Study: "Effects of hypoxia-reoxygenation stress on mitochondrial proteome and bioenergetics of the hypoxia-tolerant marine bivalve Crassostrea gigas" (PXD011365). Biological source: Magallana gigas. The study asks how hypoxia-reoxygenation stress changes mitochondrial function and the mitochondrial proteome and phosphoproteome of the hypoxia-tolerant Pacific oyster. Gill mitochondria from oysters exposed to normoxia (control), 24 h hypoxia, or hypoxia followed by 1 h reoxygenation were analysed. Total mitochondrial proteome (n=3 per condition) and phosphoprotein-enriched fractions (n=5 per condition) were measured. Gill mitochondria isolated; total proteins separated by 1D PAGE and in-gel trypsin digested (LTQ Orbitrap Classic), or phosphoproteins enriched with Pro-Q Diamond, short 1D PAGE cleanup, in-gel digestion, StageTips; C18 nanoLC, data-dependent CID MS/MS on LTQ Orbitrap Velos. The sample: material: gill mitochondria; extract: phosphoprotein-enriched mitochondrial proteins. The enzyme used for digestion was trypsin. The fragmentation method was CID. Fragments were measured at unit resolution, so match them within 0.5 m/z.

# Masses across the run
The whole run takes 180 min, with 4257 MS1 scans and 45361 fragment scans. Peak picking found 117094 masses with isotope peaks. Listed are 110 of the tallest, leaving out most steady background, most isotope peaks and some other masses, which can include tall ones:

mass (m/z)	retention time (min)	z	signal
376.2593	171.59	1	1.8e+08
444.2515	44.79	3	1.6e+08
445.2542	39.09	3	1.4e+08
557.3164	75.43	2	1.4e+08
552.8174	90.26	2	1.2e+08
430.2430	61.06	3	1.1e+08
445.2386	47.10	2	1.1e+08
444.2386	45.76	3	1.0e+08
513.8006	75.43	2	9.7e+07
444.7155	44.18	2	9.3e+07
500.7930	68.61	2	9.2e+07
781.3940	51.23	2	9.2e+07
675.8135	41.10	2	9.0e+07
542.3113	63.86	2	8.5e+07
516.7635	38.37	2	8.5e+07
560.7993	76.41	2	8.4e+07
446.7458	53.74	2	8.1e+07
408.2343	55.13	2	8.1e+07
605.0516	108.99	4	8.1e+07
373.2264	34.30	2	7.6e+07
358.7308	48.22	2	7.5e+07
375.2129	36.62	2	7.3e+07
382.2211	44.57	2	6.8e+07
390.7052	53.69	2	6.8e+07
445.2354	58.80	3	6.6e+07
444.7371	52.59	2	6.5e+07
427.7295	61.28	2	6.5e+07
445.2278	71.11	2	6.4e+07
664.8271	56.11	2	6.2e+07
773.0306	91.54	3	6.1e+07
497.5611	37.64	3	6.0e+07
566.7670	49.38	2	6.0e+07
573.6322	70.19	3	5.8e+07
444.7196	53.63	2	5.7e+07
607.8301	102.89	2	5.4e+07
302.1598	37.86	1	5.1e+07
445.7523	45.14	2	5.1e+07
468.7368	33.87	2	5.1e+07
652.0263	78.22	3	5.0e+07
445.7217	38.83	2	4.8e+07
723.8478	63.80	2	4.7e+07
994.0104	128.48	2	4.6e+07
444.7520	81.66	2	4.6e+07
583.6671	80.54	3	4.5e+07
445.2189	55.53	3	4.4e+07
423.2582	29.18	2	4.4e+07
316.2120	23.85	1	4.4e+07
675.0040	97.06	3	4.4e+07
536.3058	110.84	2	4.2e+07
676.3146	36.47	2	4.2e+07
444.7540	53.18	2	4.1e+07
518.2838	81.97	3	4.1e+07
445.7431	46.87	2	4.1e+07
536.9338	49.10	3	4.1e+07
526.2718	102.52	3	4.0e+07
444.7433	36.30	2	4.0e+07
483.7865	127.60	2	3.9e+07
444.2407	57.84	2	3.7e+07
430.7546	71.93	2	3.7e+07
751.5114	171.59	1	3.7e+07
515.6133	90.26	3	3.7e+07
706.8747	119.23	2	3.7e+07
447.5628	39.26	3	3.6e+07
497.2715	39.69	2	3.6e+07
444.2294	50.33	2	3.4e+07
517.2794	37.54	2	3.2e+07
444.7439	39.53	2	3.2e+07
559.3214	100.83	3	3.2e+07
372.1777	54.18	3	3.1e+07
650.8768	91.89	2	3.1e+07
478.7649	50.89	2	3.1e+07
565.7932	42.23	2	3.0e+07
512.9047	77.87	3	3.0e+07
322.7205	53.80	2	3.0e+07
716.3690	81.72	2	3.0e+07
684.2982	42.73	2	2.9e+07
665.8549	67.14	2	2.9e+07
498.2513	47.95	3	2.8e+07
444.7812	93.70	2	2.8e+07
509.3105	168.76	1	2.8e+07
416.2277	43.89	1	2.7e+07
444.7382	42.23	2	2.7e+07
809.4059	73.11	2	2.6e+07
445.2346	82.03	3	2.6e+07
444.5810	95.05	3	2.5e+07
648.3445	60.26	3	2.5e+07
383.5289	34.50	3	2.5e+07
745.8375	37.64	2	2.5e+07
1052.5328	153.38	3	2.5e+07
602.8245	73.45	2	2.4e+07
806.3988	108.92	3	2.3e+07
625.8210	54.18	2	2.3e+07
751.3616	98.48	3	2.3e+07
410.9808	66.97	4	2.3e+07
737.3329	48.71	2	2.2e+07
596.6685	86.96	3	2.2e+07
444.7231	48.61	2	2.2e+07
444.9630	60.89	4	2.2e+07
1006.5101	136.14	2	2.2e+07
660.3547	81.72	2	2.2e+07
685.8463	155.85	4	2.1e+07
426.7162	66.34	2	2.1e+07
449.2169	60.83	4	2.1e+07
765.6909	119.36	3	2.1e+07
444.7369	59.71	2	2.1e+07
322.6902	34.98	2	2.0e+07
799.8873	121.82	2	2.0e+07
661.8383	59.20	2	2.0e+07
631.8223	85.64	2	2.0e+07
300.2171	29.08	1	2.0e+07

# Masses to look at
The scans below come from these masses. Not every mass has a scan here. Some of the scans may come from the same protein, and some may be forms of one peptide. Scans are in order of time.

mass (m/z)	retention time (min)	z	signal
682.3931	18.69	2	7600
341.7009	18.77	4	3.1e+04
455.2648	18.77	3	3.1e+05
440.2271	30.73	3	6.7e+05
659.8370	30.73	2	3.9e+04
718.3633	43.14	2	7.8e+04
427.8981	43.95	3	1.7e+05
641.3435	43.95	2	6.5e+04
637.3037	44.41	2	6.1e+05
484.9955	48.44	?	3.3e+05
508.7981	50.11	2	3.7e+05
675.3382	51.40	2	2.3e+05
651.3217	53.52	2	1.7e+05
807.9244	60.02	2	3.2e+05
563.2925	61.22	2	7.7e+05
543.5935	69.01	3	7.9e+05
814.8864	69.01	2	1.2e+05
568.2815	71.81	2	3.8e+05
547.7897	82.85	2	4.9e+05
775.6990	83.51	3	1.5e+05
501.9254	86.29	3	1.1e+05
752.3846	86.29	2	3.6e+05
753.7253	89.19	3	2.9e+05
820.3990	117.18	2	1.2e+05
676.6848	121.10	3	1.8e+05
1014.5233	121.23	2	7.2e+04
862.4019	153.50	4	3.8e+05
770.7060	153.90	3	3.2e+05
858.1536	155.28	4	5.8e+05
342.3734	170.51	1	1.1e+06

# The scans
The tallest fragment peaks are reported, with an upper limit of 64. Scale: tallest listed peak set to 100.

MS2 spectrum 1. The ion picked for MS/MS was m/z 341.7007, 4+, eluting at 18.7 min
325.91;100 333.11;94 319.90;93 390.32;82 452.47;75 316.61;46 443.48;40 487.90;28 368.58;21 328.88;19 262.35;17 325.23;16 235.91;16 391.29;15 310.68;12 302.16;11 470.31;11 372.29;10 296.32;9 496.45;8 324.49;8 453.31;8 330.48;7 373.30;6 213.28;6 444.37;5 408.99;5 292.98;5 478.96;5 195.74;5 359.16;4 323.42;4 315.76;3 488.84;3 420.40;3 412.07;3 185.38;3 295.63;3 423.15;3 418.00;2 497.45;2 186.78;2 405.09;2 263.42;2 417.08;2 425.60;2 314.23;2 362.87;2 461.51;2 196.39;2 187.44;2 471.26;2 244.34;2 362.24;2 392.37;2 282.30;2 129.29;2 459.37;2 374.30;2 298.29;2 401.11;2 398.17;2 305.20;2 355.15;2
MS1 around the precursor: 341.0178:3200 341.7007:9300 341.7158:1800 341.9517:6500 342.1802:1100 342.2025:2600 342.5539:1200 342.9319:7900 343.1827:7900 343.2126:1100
What each peak is: b9^3+ = 325.91, y3 = 390.32, b8^2+ = 452.47, b9^2+ = 487.90, b10^3+ = 368.58, y2 = 262.35, b3 = 325.23, y3 13C = 391.29, b8^3+ = 302.16, y3-18 = 372.29
Peptide candidates:
  KVPIHLQSAQSR (very likely)
Protein: dihydropyrimidinase (A0A8W8MU82, Magallana gigas)

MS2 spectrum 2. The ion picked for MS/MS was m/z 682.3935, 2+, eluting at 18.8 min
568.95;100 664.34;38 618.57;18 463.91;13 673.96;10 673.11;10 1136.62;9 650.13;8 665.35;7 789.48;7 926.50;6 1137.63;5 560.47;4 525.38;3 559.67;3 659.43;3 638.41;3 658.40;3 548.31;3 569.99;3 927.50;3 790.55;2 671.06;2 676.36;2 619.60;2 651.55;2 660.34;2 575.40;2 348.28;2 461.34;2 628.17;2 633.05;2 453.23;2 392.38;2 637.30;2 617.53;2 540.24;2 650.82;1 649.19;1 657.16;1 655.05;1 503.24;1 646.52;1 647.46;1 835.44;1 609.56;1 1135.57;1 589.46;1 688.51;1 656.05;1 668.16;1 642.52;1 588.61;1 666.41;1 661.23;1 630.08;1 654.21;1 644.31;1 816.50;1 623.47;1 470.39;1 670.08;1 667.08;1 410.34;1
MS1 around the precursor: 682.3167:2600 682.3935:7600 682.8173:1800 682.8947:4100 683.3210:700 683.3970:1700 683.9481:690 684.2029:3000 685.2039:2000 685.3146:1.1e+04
What each peak is: y10^2+ = 568.95, y11^2+ = 618.57, y8^2+ = 463.91, p-18^2+ = 673.11, y10 = 1136.62, y7 = 789.48, y8 = 926.50, y10 13C = 1137.63, y6-17 = 659.43, y6-18 = 658.40, y5 = 548.31, y8 13C = 927.50, y7 13C = 790.55, y6 = 676.36, b5 = 575.40, y4 = 461.34
Peptide candidates:
  KVPIHLQSAQSR (near certain)
Protein: dihydropyrimidinase (A0A8W8MU82, Magallana gigas)

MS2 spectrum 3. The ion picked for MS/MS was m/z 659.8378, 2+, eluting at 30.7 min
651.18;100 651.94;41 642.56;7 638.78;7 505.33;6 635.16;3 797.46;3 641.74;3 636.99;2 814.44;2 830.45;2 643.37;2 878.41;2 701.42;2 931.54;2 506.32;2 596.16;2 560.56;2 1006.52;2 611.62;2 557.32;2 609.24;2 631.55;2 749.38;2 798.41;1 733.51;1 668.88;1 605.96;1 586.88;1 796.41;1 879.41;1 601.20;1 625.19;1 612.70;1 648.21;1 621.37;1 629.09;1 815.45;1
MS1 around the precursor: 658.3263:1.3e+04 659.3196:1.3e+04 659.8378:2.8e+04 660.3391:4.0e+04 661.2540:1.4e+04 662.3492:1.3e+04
What each peak is: p-18^2+ = 651.18, y4 = 505.33, b7-17 = 797.46, b7 = 814.44, y7 = 878.41, y4 13C = 506.32, b7-17 13C = 798.41, y7 13C = 879.41, b7 13C = 815.45
Peptide candidates:
  QAIKEEDMQVK (near certain)
Protein: Band 7 domain-containing protein (A0A8W8L6N7, Magallana gigas)

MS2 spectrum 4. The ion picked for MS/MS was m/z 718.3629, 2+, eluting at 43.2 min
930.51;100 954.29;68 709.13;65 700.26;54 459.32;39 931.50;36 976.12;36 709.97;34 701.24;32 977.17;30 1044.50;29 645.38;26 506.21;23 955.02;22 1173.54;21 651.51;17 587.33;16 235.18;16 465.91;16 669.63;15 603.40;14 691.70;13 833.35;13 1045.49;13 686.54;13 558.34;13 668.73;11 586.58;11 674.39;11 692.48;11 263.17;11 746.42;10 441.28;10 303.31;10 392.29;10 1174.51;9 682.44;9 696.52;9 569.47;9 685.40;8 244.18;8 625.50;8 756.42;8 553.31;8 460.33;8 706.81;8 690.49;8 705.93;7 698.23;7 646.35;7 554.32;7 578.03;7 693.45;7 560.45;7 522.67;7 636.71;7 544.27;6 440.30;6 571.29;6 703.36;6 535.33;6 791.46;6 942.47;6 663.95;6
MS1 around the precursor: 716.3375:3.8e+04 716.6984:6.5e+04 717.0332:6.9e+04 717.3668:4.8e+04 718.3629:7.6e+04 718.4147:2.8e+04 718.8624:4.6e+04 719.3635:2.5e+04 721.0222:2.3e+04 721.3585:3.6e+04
What each peak is: y9 = 930.51, p-18^2+ = 709.13, y4 = 459.32, y9 13C = 931.50, y10 = 1044.50, y6 = 645.38, b4 = 506.21, y11 = 1173.54, y11^2+ = 587.33, a2 = 235.18, y9^2+ = 465.91, b5 = 603.40, y8 = 833.35, y10 13C = 1045.49, y5 = 558.34, b2 = 263.17, y7 = 746.42, y4-18 = 441.28, y2 = 303.31, b3 = 392.29, y11 13C = 1174.51, y4 13C = 460.33, b6 = 690.49, y6 13C = 646.35, y10^2+ = 522.67, b7 = 791.46
Peptide candidates:
  YVENPSTSVGVQR (near certain)
Protein: Ig-like domain-containing protein (A0A8W8M8G3, Magallana gigas)

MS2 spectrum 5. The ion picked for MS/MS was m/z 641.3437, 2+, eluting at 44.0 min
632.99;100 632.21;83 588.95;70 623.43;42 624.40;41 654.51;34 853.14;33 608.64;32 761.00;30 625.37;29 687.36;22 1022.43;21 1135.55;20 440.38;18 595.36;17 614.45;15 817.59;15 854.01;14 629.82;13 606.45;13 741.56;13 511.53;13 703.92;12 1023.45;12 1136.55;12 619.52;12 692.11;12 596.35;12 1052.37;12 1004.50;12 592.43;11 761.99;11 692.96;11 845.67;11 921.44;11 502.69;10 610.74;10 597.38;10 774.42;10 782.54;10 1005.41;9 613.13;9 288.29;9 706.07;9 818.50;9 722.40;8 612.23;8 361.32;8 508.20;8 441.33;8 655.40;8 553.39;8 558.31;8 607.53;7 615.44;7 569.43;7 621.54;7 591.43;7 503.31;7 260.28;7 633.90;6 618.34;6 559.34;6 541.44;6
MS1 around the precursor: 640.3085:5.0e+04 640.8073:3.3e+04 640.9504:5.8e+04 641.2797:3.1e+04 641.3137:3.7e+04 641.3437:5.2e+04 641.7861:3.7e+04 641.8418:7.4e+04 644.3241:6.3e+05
What each peak is: p-18^2+ = 632.21, b6 = 687.36, b9 = 1022.43, b10 = 1135.55, y5 = 595.36, b9 13C = 1023.45, b10 13C = 1136.55, b9-18 = 1004.50, b8 = 921.44, b7 = 774.42, y3 = 361.32, y4 = 508.20, b5 = 558.31, y2 = 260.28, b5-17 = 541.44
Peptide candidates:
  RSQSVESFTLK (near certain)
Protein: Solute carrier family 2, facilitated glucose transporter member 1 (CGI_10027842, K1QTP5, Magallana gigas)

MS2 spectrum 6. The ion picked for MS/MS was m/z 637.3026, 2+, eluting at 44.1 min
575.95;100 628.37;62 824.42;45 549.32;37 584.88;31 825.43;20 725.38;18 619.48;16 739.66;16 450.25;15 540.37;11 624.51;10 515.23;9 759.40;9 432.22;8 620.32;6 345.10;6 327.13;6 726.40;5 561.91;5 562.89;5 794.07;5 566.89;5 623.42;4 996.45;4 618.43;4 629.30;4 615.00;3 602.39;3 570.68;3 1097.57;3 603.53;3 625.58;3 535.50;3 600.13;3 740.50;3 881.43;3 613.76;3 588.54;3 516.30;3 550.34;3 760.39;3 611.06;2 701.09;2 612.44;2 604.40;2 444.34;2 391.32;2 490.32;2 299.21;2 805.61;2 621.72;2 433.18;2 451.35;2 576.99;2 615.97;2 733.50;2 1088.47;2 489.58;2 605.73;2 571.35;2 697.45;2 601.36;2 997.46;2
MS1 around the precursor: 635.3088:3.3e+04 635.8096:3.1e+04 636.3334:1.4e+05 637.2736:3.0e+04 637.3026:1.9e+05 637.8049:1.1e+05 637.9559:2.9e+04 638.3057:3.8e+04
What each peak is: b11-18^2+ = 575.95, p-18^2+ = 628.37, b7 = 824.42, y6 = 549.32, b11^2+ = 584.88, b7 13C = 825.43, b6 = 725.38, y5 = 450.25, b10-18^2+ = 540.37, b4 = 515.23, y8 = 759.40, y5-18 = 432.22, b6 13C = 726.40, b9 = 996.45, b10 = 1097.57, b8 = 881.43, b4 13C = 516.30, y6 13C = 550.34, y8 13C = 760.39, y5 13C = 451.35, b9 13C = 997.46
Peptide candidates:
  RDENPIVGDTAS (near certain)
Protein: dihydropyrimidinase (A0A8W8MU82, Magallana gigas)

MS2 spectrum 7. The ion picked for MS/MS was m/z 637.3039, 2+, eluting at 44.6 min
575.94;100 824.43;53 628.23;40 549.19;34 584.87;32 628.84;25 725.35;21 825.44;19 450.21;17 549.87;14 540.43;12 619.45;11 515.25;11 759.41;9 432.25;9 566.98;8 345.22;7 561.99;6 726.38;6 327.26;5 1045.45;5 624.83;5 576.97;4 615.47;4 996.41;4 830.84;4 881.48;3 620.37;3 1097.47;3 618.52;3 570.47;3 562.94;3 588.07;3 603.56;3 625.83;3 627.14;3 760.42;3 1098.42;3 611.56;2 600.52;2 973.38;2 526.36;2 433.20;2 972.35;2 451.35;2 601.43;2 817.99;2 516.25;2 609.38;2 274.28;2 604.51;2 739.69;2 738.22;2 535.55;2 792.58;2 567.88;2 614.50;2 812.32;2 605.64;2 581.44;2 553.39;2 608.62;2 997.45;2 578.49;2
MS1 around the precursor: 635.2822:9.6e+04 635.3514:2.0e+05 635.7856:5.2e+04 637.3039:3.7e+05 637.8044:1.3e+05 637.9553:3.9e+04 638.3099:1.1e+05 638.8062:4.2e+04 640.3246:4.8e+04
Same precursor as scan 6. Recurring here: scan 6's b7, b8, b9, b10, b11^2+, y5, y6 and y8.
What each peak is: b11-18^2+ = 575.94, b7 = 824.43, p-18^2+ = 628.23, y6 = 549.19, b11^2+ = 584.87, b6 = 725.35, b7 13C = 825.44, y5 = 450.21, b10-18^2+ = 540.43, b4 = 515.25, y8 = 759.41, y5-18 or b8-18^2+ = 432.25, b6 13C = 726.38, b9 = 996.41, b8 = 881.48, b10 = 1097.47, y8 13C = 760.42, b10 13C = 1098.42, y5 13C = 451.35, b4 13C = 516.25, b9 13C = 997.45
Peptide candidates:
  RDENPIVGDTAS (near certain)
Protein: dihydropyrimidinase (A0A8W8MU82, Magallana gigas)

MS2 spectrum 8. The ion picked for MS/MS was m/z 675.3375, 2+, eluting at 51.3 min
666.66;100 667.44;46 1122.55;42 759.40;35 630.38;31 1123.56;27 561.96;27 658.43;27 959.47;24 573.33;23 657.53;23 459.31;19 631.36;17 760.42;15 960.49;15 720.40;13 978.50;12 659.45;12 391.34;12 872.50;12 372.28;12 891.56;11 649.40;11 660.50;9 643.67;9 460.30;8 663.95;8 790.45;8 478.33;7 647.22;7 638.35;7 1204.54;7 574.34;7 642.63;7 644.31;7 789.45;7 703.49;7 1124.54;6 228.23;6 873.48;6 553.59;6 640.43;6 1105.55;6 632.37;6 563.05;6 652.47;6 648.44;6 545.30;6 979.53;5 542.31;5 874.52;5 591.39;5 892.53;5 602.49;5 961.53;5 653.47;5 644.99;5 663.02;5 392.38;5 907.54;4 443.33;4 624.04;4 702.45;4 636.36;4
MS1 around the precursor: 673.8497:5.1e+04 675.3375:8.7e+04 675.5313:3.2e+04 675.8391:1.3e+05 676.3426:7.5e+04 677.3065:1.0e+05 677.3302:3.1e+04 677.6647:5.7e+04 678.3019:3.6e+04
What each peak is: p-18^2+ = 666.66, y10 = 1122.55, y7 = 759.40, y6 = 630.38, y10 13C = 1123.56, y10^2+ = 561.96, y9 = 959.47, y5 or b5-18 = 573.33, y4 = 459.31, b6 = 720.40, b9 = 978.50, b3 = 391.34, y8 = 872.50, y3 = 372.28, b8 = 891.56, b4 = 478.33, b6-17 = 703.49, b2 = 228.23, y10-17 = 1105.55, b9 13C = 979.53, b5 = 591.39, b8 13C = 892.53, b6-18 = 702.45
Peptide candidates:
  NIYSIEGNSPQK (near certain)
Protein: Ig-like domain-containing protein (A0A8W8M8G3, Magallana gigas)

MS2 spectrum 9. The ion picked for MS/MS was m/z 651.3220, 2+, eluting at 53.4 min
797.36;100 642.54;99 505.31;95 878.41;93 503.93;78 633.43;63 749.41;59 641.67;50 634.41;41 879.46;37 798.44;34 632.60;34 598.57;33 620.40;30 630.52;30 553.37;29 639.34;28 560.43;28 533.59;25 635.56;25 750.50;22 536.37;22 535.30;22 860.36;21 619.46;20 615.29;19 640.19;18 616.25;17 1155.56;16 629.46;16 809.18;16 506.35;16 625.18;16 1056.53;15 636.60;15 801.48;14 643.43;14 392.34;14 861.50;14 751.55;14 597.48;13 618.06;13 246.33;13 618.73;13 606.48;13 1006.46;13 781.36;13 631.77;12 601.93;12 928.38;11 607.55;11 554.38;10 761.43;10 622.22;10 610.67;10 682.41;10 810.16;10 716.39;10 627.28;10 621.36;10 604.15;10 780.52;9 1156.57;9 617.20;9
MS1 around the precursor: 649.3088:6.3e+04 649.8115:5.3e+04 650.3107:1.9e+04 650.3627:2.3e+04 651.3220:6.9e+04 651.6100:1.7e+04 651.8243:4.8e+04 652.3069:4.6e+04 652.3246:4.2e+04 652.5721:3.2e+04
Compared with scan 3, this peptide measures about 17.03 Da lighter. Recurring here: that scan's y4 and y7. Shifted by that mass: that scan's b7 to 797.36.
What each peak is: b7 = 797.36, p-18^2+ = 642.54, y4 = 505.31, y7 = 878.41, y8^2+ = 503.93, y6 = 749.41, y7 13C = 879.46, b7 13C = 798.44, y5 = 620.40, b5 = 553.37, y9^2+ = 560.43, y6 13C = 750.50, b5-17 = 536.37, b5-18 = 535.30, b10 = 1155.56, y4 13C = 506.35, b9 = 1056.53, y2 = 246.33, y8 = 1006.46, b8 = 928.38, b5 13C = 554.38, b6 = 682.41, y5 13C = 621.36, b10 13C = 1156.57
Peptide candidates:
  (pyro)-QAIKEEDMQVK (near certain)
Protein: Band 7 domain-containing protein (A0A8W8L6N7, Magallana gigas)

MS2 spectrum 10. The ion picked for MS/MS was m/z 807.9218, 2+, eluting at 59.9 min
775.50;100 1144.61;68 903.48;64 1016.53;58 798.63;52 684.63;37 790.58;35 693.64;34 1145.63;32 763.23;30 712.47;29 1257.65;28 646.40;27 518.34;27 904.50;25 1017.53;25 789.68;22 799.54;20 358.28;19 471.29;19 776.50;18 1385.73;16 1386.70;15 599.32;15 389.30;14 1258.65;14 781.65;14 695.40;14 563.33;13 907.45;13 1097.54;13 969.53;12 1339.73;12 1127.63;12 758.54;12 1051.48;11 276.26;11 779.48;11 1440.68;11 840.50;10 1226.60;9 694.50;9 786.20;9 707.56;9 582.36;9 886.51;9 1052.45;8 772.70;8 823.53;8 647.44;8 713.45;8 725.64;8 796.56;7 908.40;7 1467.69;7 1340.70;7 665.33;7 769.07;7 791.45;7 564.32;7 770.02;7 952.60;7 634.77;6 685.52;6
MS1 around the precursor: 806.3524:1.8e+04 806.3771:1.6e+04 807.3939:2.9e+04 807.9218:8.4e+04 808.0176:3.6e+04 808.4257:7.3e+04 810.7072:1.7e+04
What each peak is: y6 = 775.50, y9 = 1144.61, y7 = 903.48, y8 = 1016.53, p-18^2+ = 798.63, y11-18^2+ = 684.63, y11^2+ = 693.64, y9 13C = 1145.63, b6 = 712.47, y10 = 1257.65, y5 = 646.40, y4 = 518.34, y7 13C = 904.50, y8 13C = 1017.53, b3 = 358.28, b4 = 471.29, y6 13C = 776.50, y11 = 1385.73, y11 13C = 1386.70, b5 = 599.32, y3 = 389.30, y10 13C = 1258.65, b6-17 = 695.40, b9 = 1097.54, b8 = 969.53, b11 = 1339.73, y9-17 = 1127.63, y2 = 276.26, b12 = 1440.68, b7 = 840.50, b10 = 1226.60, b5-17 = 582.36, y7-17 = 886.51, b7-17 = 823.53, y5 13C = 647.44, b6 13C = 713.45, b11 13C = 1340.70, b8-17 = 952.60
Peptide candidates:
  TQQIQLQEQEITR (near certain)
Protein: Band 7 domain-containing protein (A0A8W8L6N7, Magallana gigas)

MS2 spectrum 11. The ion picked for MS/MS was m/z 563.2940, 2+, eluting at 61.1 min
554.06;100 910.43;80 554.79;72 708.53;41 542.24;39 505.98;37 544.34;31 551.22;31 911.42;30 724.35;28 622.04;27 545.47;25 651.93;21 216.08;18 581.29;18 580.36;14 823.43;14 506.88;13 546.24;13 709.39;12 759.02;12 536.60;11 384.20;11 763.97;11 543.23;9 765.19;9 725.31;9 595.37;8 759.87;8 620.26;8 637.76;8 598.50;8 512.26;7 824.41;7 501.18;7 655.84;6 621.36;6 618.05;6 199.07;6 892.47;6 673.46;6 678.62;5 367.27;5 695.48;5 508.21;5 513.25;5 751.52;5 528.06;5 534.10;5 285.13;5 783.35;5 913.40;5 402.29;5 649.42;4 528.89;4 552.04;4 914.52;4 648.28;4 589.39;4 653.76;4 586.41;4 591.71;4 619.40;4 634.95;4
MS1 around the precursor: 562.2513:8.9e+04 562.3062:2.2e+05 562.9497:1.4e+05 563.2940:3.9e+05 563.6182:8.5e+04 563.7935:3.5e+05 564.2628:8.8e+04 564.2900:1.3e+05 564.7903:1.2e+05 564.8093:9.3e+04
Compared with scan 5, the neutral mass is about 156.10 Da lighter. Recurring here: scan 5's y4 and y5. Shifted by that mass: scan 5's b5 to 402.29 (b4 here).
What each peak is: p-18^2+ = 554.06, y8 = 910.43, y8 13C = 911.42, y6 = 724.35, b2 = 216.08, y7 = 823.43, b4-18 = 384.20, y6 13C = 725.31, y5 = 595.37, y7 13C = 824.41, b2-17 = 199.07, y8-18 = 892.47, y4 = 508.21, b3-18 = 285.13, b4 = 402.29
Peptide candidates:
  SQSVESFTLK (near certain)
Protein: Solute carrier family 2, facilitated glucose transporter member 1 (CGI_10027842, K1QTP5, Magallana gigas)

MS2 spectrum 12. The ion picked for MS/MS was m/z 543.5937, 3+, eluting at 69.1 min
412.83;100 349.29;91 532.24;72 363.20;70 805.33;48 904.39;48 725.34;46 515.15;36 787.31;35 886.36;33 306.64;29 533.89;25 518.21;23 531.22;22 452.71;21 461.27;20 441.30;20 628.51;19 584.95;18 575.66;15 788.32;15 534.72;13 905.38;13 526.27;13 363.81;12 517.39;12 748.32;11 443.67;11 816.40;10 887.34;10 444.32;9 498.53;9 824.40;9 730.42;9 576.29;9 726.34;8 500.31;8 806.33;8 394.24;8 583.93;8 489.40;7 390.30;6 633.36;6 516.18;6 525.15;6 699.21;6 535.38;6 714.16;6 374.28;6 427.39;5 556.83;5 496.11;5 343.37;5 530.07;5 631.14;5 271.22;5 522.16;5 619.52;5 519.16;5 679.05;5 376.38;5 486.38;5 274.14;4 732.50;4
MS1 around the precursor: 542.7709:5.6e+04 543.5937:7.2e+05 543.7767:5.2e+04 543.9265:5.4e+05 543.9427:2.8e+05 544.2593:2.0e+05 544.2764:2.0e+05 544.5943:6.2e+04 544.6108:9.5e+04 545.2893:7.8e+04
Against scan 7, the neutral mass is about 355.17 Da heavier. Recurring here: scan 7's b4, b6, b7 and b11^2+. Moved by the same mass: scan 7's y5 to 805.33 (y8 here), y6 to 904.39 (y9 here).
What each peak is: b7^2+ = 412.83, y5 = 532.24, b6^2+ = 363.20, y8 = 805.33, y9 = 904.39, b6 = 725.34, b4 = 515.15, b5^2+ = 306.64, y9^2+ = 452.71, y4 = 461.27, b8^2+ = 441.30, b12^2+ = 628.51, b11^2+ = 584.95, y9 13C = 905.38, y7 = 748.32, y9-18^2+ = 443.67, b7 = 824.40, b6 13C = 726.34, y10-18^2+ = 500.31, y8 13C = 806.33, y6 = 633.36, b4 13C = 516.18, y3 = 374.28
Peptide candidates:
  RDENPIVGDTASFAH (near certain)
Protein: dihydropyrimidinase (A0A8W8MU82, Magallana gigas)

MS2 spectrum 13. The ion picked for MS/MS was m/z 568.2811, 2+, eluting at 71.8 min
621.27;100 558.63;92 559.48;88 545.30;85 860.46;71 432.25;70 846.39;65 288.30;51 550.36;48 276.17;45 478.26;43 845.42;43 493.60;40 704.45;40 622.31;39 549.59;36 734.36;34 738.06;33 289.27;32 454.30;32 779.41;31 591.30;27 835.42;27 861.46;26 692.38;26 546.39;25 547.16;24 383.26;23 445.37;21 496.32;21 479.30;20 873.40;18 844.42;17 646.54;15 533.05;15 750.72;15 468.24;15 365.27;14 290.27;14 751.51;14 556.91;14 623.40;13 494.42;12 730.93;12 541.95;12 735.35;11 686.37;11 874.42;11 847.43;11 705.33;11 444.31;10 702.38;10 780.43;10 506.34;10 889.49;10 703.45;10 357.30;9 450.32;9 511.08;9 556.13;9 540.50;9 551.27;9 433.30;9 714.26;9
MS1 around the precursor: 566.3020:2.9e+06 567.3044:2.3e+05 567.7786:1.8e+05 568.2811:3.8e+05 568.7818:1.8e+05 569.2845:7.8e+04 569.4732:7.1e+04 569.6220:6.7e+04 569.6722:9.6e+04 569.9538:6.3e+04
What each peak is: y4 = 545.30, b7 = 860.46, y3 = 432.25, y2 = 276.17, b6 = 704.45, y7^2+ = 454.30, y6 = 779.41, b5 = 591.30, b7 13C = 861.46, y5 = 692.38, y4 13C = 546.39, b6-18 = 686.37, b6 13C = 705.33, b4 = 444.31, y6 13C = 780.43, y7-18 = 889.49, b3 = 357.30, y3 13C = 433.30
Peptide candidates:
  LDQSFIRPC(cam) (near certain)
Protein: Small ribosomal subunit protein bS6m (A0A8W8J3G7, Magallana gigas)

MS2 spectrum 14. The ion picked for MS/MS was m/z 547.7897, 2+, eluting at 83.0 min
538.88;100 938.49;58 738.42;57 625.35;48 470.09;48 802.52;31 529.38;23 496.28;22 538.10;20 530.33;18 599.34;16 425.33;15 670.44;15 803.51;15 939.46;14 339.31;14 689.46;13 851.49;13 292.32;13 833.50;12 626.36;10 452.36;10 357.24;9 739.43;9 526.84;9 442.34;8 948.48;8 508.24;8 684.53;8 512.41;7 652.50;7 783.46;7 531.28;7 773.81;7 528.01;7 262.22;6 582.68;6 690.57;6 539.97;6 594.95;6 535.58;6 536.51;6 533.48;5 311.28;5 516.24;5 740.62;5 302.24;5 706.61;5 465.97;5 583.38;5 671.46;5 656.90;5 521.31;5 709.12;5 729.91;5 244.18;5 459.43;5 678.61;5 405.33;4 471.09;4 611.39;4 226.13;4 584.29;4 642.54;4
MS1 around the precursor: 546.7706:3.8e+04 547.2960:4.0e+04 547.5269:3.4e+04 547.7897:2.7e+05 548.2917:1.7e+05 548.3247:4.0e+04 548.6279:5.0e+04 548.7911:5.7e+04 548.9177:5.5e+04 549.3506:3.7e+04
What each peak is: p-18^2+ = 538.88, y8 = 938.49, y6 = 738.42, y5 = 625.35, y8^2+ = 470.09, y4 = 496.28, b6 = 599.34, y3 = 425.33, b7 = 670.44, y8 13C = 939.46, b4-18 = 339.31, y7 = 851.49, b8 = 833.50, y5 13C = 626.36, b5-18 = 452.36, b4 = 357.24, y6 13C = 739.43, a5 = 442.34, b9 = 948.48, b7-18 = 652.50, y2 = 262.22, b7 13C = 671.46, b3-18 = 226.13
Peptide candidates:
  GVSLLEAYDK (near certain)
Protein: dihydropyrimidinase (A0A8W8MU82, Magallana gigas)

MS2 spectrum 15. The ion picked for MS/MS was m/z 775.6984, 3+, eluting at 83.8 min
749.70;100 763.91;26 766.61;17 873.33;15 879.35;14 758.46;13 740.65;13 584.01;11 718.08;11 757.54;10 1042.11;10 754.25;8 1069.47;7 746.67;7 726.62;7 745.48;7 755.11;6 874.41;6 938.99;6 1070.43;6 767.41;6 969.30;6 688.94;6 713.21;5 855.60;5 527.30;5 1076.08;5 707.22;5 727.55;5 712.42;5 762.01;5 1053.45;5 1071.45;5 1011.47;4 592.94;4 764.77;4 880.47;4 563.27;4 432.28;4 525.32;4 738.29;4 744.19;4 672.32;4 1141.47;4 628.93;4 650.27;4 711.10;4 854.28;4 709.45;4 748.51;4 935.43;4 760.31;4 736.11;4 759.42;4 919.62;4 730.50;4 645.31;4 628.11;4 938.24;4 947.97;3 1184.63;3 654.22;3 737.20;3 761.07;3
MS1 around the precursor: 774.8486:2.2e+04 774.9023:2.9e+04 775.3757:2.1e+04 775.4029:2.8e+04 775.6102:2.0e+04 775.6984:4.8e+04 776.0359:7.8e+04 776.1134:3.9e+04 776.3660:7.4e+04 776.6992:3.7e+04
What each peak is: no assignments
Peptide candidates: unassigned

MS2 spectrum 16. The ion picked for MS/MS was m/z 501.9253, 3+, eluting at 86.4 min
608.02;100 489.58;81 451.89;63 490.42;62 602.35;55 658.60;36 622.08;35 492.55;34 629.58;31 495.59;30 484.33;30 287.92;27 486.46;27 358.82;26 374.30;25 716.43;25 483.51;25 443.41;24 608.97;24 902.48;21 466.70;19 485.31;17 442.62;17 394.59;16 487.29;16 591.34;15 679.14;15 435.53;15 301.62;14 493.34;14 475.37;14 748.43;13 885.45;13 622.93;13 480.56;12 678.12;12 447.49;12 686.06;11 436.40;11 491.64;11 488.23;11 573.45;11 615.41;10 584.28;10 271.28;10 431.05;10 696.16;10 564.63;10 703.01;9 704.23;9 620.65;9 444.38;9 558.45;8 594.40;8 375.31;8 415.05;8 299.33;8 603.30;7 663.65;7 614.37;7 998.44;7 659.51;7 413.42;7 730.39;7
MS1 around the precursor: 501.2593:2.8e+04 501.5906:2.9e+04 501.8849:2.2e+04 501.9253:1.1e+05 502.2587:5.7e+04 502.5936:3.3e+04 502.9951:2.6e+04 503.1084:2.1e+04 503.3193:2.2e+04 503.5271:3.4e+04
What each peak is: y8^2+ or b7^2+ = 451.89, y6 or b5 = 602.35, y7^2+ = 358.82, y7 = 716.43, y8 or b7 = 902.48, y8-17 or b7-17 = 885.45, b10^2+ = 573.45, b5-18 = 584.28, y12^2+ = 703.01
Peptide candidates:
  VC(cam)QTIWNGEGVIK (near certain)
Protein: Small ribosomal subunit protein bS6m (A0A8W8J3G7, Magallana gigas)

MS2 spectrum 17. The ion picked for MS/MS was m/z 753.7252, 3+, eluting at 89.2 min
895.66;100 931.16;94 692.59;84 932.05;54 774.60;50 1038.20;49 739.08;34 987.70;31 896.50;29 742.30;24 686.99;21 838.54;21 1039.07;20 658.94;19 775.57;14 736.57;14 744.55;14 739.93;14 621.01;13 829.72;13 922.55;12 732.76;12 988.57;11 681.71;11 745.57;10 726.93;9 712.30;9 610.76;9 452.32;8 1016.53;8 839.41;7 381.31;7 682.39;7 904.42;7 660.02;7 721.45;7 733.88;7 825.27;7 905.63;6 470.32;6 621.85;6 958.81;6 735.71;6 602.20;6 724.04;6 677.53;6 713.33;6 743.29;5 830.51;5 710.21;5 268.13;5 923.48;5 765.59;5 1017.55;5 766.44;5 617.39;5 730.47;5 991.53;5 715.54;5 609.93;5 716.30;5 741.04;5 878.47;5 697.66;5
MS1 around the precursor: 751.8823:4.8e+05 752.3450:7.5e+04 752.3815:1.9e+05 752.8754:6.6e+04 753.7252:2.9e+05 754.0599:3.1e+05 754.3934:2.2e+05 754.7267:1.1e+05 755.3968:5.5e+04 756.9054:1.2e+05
What each peak is: y15^2+ = 895.66, y16^2+ = 931.16, y18^3+ = 692.59, y13^2+ = 774.60, y18^2+ = 1038.20, y12^2+ = 739.08, y17^2+ = 987.70, y14^2+ = 838.54, y17^3+ = 658.94, y16^3+ = 621.01, y11^2+ = 681.71, b7 = 712.30, b5-18 = 452.32, b5 = 470.32, b3-18 = 268.13, y5 = 617.39
Peptide candidates:
  AITIANQANC(cam)PLYIVHVM(ox)SK (near certain)
Protein: dihydropyrimidinase (A0A8W8MU82, Magallana gigas)

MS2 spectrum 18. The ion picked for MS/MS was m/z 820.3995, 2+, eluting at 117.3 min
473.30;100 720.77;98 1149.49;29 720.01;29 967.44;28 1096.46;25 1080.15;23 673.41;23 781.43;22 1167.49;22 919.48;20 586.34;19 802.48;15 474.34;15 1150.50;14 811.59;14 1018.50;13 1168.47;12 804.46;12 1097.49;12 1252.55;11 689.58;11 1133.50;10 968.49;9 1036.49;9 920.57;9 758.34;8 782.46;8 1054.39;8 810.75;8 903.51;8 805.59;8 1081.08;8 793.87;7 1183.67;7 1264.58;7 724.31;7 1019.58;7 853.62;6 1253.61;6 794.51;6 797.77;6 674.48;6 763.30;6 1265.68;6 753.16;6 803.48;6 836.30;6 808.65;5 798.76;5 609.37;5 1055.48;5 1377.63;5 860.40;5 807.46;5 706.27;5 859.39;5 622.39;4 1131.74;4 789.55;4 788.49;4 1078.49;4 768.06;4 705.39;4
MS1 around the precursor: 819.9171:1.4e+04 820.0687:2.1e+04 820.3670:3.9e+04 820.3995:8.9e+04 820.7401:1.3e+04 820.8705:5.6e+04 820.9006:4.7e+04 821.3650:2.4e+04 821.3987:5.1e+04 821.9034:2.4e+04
What each peak is: y4 = 473.30, b10-18 = 1149.49, b8 = 967.44, y6 = 673.41, b10 = 1167.49, y8 = 919.48, y5 = 586.34, y4 13C = 474.34, b10-18 13C = 1150.50, p-18^2+ = 811.59, y9 = 1018.50, b10 13C = 1168.47, y7 = 804.46, y12^2+ = 689.58, y10 = 1133.50, b8 13C = 968.49, b9-18 = 1036.49, y8 13C = 920.57, b9 = 1054.39, y7 13C = 805.59, y9 13C = 1019.58, y6 13C = 674.48, b7 = 836.30, b9 13C = 1055.48, y12 = 1377.63, b5 = 622.39
Peptide candidates:
  YVLMDVDMSIPNSR (very likely)
Protein: Small ribosomal subunit protein bS6m (A0A8W8J3G7, Magallana gigas)

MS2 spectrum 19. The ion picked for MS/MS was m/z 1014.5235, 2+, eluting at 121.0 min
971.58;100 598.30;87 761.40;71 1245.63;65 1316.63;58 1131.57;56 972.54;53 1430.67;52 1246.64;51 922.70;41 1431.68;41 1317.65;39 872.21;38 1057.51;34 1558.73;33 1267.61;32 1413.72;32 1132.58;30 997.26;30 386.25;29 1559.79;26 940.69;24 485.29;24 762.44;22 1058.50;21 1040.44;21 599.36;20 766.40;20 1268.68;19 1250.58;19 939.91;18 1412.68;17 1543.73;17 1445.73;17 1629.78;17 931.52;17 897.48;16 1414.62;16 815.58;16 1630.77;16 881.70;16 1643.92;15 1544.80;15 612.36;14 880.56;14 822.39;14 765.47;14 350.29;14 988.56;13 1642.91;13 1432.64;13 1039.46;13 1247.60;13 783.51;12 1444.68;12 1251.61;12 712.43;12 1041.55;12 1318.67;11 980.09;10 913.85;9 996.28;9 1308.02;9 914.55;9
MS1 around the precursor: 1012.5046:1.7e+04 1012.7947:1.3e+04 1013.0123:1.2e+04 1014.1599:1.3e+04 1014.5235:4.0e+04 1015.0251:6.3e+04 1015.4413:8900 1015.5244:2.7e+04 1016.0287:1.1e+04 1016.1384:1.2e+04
Relative to scan 17, the neutral mass is about 231.12 Da lighter. Shared peaks include that scan's b7. Shifted by that mass, divided by the ion's charge: that scan's y5 to 386.25 (y3 here), y16^2+ to 815.58 (y14^2+ here), y17^2+ to 872.21 (y15^2+ here), y18^2+ to 922.70 (y16^2+ here).
What each peak is: y8 = 971.58, y5 = 598.30, y6 = 761.40, y10 = 1245.63, y11 = 1316.63, y9 = 1131.57, y8 13C = 972.54, b13 = 1430.67, y10 13C = 1246.64, y16^2+ = 922.70, b13 13C = 1431.68, y11 13C = 1317.65, y15^2+ = 872.21, b10 = 1057.51, y13 = 1558.73, b12 = 1267.61, b13-17 = 1413.72, y9 13C = 1132.58, y3 = 386.25, y13 13C = 1559.79, y4 = 485.29, y6 13C = 762.44, b10 13C = 1058.50, b10-17 = 1040.44, y5 13C = 599.36, b8-17 = 766.40, b12 13C = 1268.68, b12-17 = 1250.58, b13-18 = 1412.68, b14 = 1543.73, y14 = 1629.78, b9 = 897.48, b13-17 13C = 1414.62, y14^2+ = 815.58, y14 13C = 1630.77, b15 13C = 1643.92, b14 13C = 1544.80, b8-18 = 765.47, b15 = 1642.91, b10-18 = 1039.46, b8 = 783.51, y12 = 1444.68, b12-17 13C = 1251.61, b7 = 712.43, b10-17 13C = 1041.55
Peptide candidates:
  AITIANQANC(cam)PLYIVHVM (near certain)
Protein: dihydropyrimidinase (A0A8W8MU82, Magallana gigas)

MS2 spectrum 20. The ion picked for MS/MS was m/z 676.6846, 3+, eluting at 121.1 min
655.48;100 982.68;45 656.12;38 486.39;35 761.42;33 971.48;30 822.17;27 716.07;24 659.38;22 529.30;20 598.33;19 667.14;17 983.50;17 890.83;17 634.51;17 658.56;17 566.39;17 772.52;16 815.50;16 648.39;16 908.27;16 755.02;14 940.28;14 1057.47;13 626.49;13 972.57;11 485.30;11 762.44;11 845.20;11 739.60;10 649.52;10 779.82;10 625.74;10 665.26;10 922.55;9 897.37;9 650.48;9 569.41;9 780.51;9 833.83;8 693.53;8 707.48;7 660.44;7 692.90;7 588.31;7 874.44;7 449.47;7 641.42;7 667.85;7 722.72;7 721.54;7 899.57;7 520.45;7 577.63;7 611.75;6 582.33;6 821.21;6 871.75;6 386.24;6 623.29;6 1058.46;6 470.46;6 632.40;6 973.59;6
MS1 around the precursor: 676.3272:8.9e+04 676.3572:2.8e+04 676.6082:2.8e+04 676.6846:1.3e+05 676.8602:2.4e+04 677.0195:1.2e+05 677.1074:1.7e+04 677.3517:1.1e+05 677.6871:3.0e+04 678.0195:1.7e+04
The same neutral mass as scan 19, at another charge and at about the same time. The peaks in common include that scan's b10, y3, y4, y5, y6, y8, y14^2+ and y16^2+.
What each peak is: y8^2+ = 486.39, y6 = 761.42, y8 = 971.48, b15^2+ = 822.17, b13^2+ = 716.07, b10^2+ = 529.30, y5 = 598.33, b16^2+ = 890.83, b12^2+ = 634.51, y9^2+ or b6-18 = 566.39, b14^2+ = 772.52, y14^2+ = 815.50, b17^2+ = 940.28, b10 = 1057.47, y8 13C = 972.57, y4 = 485.30, y6 13C = 762.44, y13^2+ = 779.82, y16^2+ = 922.55, b9 = 897.37, y7 = 874.44, b9^2+ = 449.47, y3 = 386.24, y10^2+ = 623.29, b10 13C = 1058.46, b5 = 470.46
Peptide candidates:
  AITIANQANC(cam)PLYIVHVM (near certain)
Protein: dihydropyrimidinase (A0A8W8MU82, Magallana gigas)

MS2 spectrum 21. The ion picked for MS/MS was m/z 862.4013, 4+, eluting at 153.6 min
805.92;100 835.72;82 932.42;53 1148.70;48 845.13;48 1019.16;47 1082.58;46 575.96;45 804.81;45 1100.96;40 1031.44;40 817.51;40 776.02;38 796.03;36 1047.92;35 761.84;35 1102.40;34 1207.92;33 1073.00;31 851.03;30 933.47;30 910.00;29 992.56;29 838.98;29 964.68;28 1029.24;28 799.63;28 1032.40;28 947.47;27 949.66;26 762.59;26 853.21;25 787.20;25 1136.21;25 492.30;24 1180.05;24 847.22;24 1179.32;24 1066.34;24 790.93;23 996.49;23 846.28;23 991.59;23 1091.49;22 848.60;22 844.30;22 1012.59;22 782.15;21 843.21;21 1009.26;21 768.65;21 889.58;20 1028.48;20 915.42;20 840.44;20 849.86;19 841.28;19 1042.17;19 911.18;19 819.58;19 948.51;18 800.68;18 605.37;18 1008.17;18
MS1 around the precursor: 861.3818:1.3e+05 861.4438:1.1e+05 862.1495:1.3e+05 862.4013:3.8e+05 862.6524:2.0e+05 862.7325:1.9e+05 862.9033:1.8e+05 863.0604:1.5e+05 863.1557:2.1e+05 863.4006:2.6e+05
What each peak is: b22^3+ = 805.92, y8 = 932.42, b27^3+ = 1019.16, y9 = 1031.44, y7 = 817.51, b28^3+ = 1047.92, y10 = 1102.40, b22^2+ = 1207.92, y8 13C = 933.47, y9 13C = 1032.40, y18^2+ = 1028.48, y8-17 or b25^3+ = 915.42
Peptide candidates:
  LVMPGGIDTHTHMQLPFM(ox)GTYAVDDFYSGTK picked at isotope +1 (toss-up)
  LVM(ox)PGGIDTHTHMQ(deam)LPFMGTYAVDDFYSGTK (long shot)
  LVMPGGIDTHTHM(ox)Q(deam)LPFMGTYAVDDFYSGTK (long shot)
  LVMPGGIDTHTHMQ(deam)LPFM(ox)GTYAVDDFYSGTK (long shot)
Protein: dihydropyrimidinase (A0A8W8MU82, Magallana gigas)

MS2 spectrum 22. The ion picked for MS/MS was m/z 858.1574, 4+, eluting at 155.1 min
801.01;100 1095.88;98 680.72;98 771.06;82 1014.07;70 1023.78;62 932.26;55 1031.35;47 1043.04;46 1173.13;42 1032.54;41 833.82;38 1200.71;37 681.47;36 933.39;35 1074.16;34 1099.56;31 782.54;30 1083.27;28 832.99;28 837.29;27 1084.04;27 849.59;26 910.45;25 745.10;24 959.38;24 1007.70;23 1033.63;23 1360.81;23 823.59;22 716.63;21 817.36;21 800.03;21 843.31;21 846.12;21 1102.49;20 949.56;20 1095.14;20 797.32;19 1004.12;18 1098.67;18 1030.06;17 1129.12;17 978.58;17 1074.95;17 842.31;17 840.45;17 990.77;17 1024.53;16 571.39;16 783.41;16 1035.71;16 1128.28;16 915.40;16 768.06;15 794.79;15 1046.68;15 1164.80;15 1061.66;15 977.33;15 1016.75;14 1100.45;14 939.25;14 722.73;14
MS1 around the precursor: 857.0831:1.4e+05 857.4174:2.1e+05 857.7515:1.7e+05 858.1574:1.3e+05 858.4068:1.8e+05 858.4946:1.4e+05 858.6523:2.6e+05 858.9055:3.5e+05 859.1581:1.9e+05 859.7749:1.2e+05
What each peak is: y8 = 932.26, y9 = 1031.35, y8 13C = 933.39, b20-18^2+ = 1074.16, b20^2+ = 1083.27, y22^3+ = 849.59, y25^3+ or b26^3+ = 959.38, y7 = 817.36, y10 = 1102.49, b18^2+ = 1004.12, b21^2+ = 1164.80
Peptide candidates:
  LVMPGGIDTHTHMQLPFMGTYAVDDFYSGTK (very likely)
Protein: dihydropyrimidinase (A0A8W8MU82, Magallana gigas)

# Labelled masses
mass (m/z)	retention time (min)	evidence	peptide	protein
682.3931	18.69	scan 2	KVPIHLQSAQSR	dihydropyrimidinase (A0A8W8MU82)
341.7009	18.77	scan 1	KVPIHLQSAQSR	dihydropyrimidinase (A0A8W8MU82)
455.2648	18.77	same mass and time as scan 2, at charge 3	KVPIHLQSAQSR	dihydropyrimidinase (A0A8W8MU82)
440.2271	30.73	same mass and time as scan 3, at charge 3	QAIKEEDMQVK	Band 7 domain-containing protein (A0A8W8L6N7)
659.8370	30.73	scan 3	QAIKEEDMQVK	Band 7 domain-containing protein (A0A8W8L6N7)
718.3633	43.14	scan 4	YVENPSTSVGVQR	Ig-like domain-containing protein (A0A8W8M8G3)
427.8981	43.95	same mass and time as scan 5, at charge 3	RSQSVESFTLK	Solute carrier family 2, facilitated glucose transporter member 1 (K1QTP5)
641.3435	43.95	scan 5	RSQSVESFTLK	Solute carrier family 2, facilitated glucose transporter member 1 (K1QTP5)
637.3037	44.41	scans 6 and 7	RDENPIVGDTAS	dihydropyrimidinase (A0A8W8MU82)
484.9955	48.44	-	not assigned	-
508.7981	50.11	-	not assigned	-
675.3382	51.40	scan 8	NIYSIEGNSPQK	Ig-like domain-containing protein (A0A8W8M8G3)
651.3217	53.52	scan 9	(pyro)-QAIKEEDMQVK	Band 7 domain-containing protein (A0A8W8L6N7)
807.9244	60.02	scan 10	TQQIQLQEQEITR	Band 7 domain-containing protein (A0A8W8L6N7)
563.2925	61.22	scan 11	SQSVESFTLK	Solute carrier family 2, facilitated glucose transporter member 1 (K1QTP5)
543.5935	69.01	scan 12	RDENPIVGDTASFAH	dihydropyrimidinase (A0A8W8MU82)
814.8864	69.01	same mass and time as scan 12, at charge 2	RDENPIVGDTASFAH	dihydropyrimidinase (A0A8W8MU82)
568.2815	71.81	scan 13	LDQSFIRPC(cam)	Small ribosomal subunit protein bS6m (A0A8W8J3G7)
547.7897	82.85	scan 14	GVSLLEAYDK	dihydropyrimidinase (A0A8W8MU82)
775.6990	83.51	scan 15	not assigned	-
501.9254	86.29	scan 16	VC(cam)QTIWNGEGVIK	Small ribosomal subunit protein bS6m (A0A8W8J3G7)
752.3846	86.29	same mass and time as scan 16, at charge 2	VC(cam)QTIWNGEGVIK	Small ribosomal subunit protein bS6m (A0A8W8J3G7)
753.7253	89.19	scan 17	AITIANQANC(cam)PLYIVHVM(ox)SK	dihydropyrimidinase (A0A8W8MU82)
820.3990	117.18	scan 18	YVLMDVDMSIPNSR	Small ribosomal subunit protein bS6m (A0A8W8J3G7)
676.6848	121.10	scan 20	AITIANQANC(cam)PLYIVHVM	dihydropyrimidinase (A0A8W8MU82)
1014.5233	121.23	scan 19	AITIANQANC(cam)PLYIVHVM	dihydropyrimidinase (A0A8W8MU82)
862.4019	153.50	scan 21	LVMPGGIDTHTHMQLPFM(ox)GTYAVDDFYSGTK picked at isotope +1 (modification uncertain)	dihydropyrimidinase (A0A8W8MU82)
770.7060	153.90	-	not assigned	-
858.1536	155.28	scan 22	LVMPGGIDTHTHMQLPFMGTYAVDDFYSGTK	dihydropyrimidinase (A0A8W8MU82)
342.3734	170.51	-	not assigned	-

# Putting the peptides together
- Scans 1, 2, 6, 7, 12, 14, 17, 19, 20, 21 and 22: 7 peptides of dihydropyrimidinase (A0A8W8MU82, Magallana gigas). These scans cover residues 121-132, 180-210, 229-238, 355-374 and 633-647 of its 695 residues.
- Scans 3, 9 and 10: 2 peptides of Band 7 domain-containing protein (A0A8W8L6N7, Magallana gigas). These scans cover residues 257-267 and 272-284 of its 436 residues.
- Scans 4 and 8: 2 peptides of Ig-like domain-containing protein (A0A8W8M8G3, Magallana gigas). These scans cover residues 150-161 and 495-507 of its 583 residues.
- Scans 5 and 11: 2 peptides of Solute carrier family 2, facilitated glucose transporter member 1 (CGI_10027842, K1QTP5, Magallana gigas). These scans cover residues 332-342 of its 579 residues.
- Scans 13, 16 and 18: 3 peptides of Small ribosomal subunit protein bS6m (A0A8W8J3G7, Magallana gigas). These scans cover residues 25-37, 64-77 and 97-105 of its 143 residues.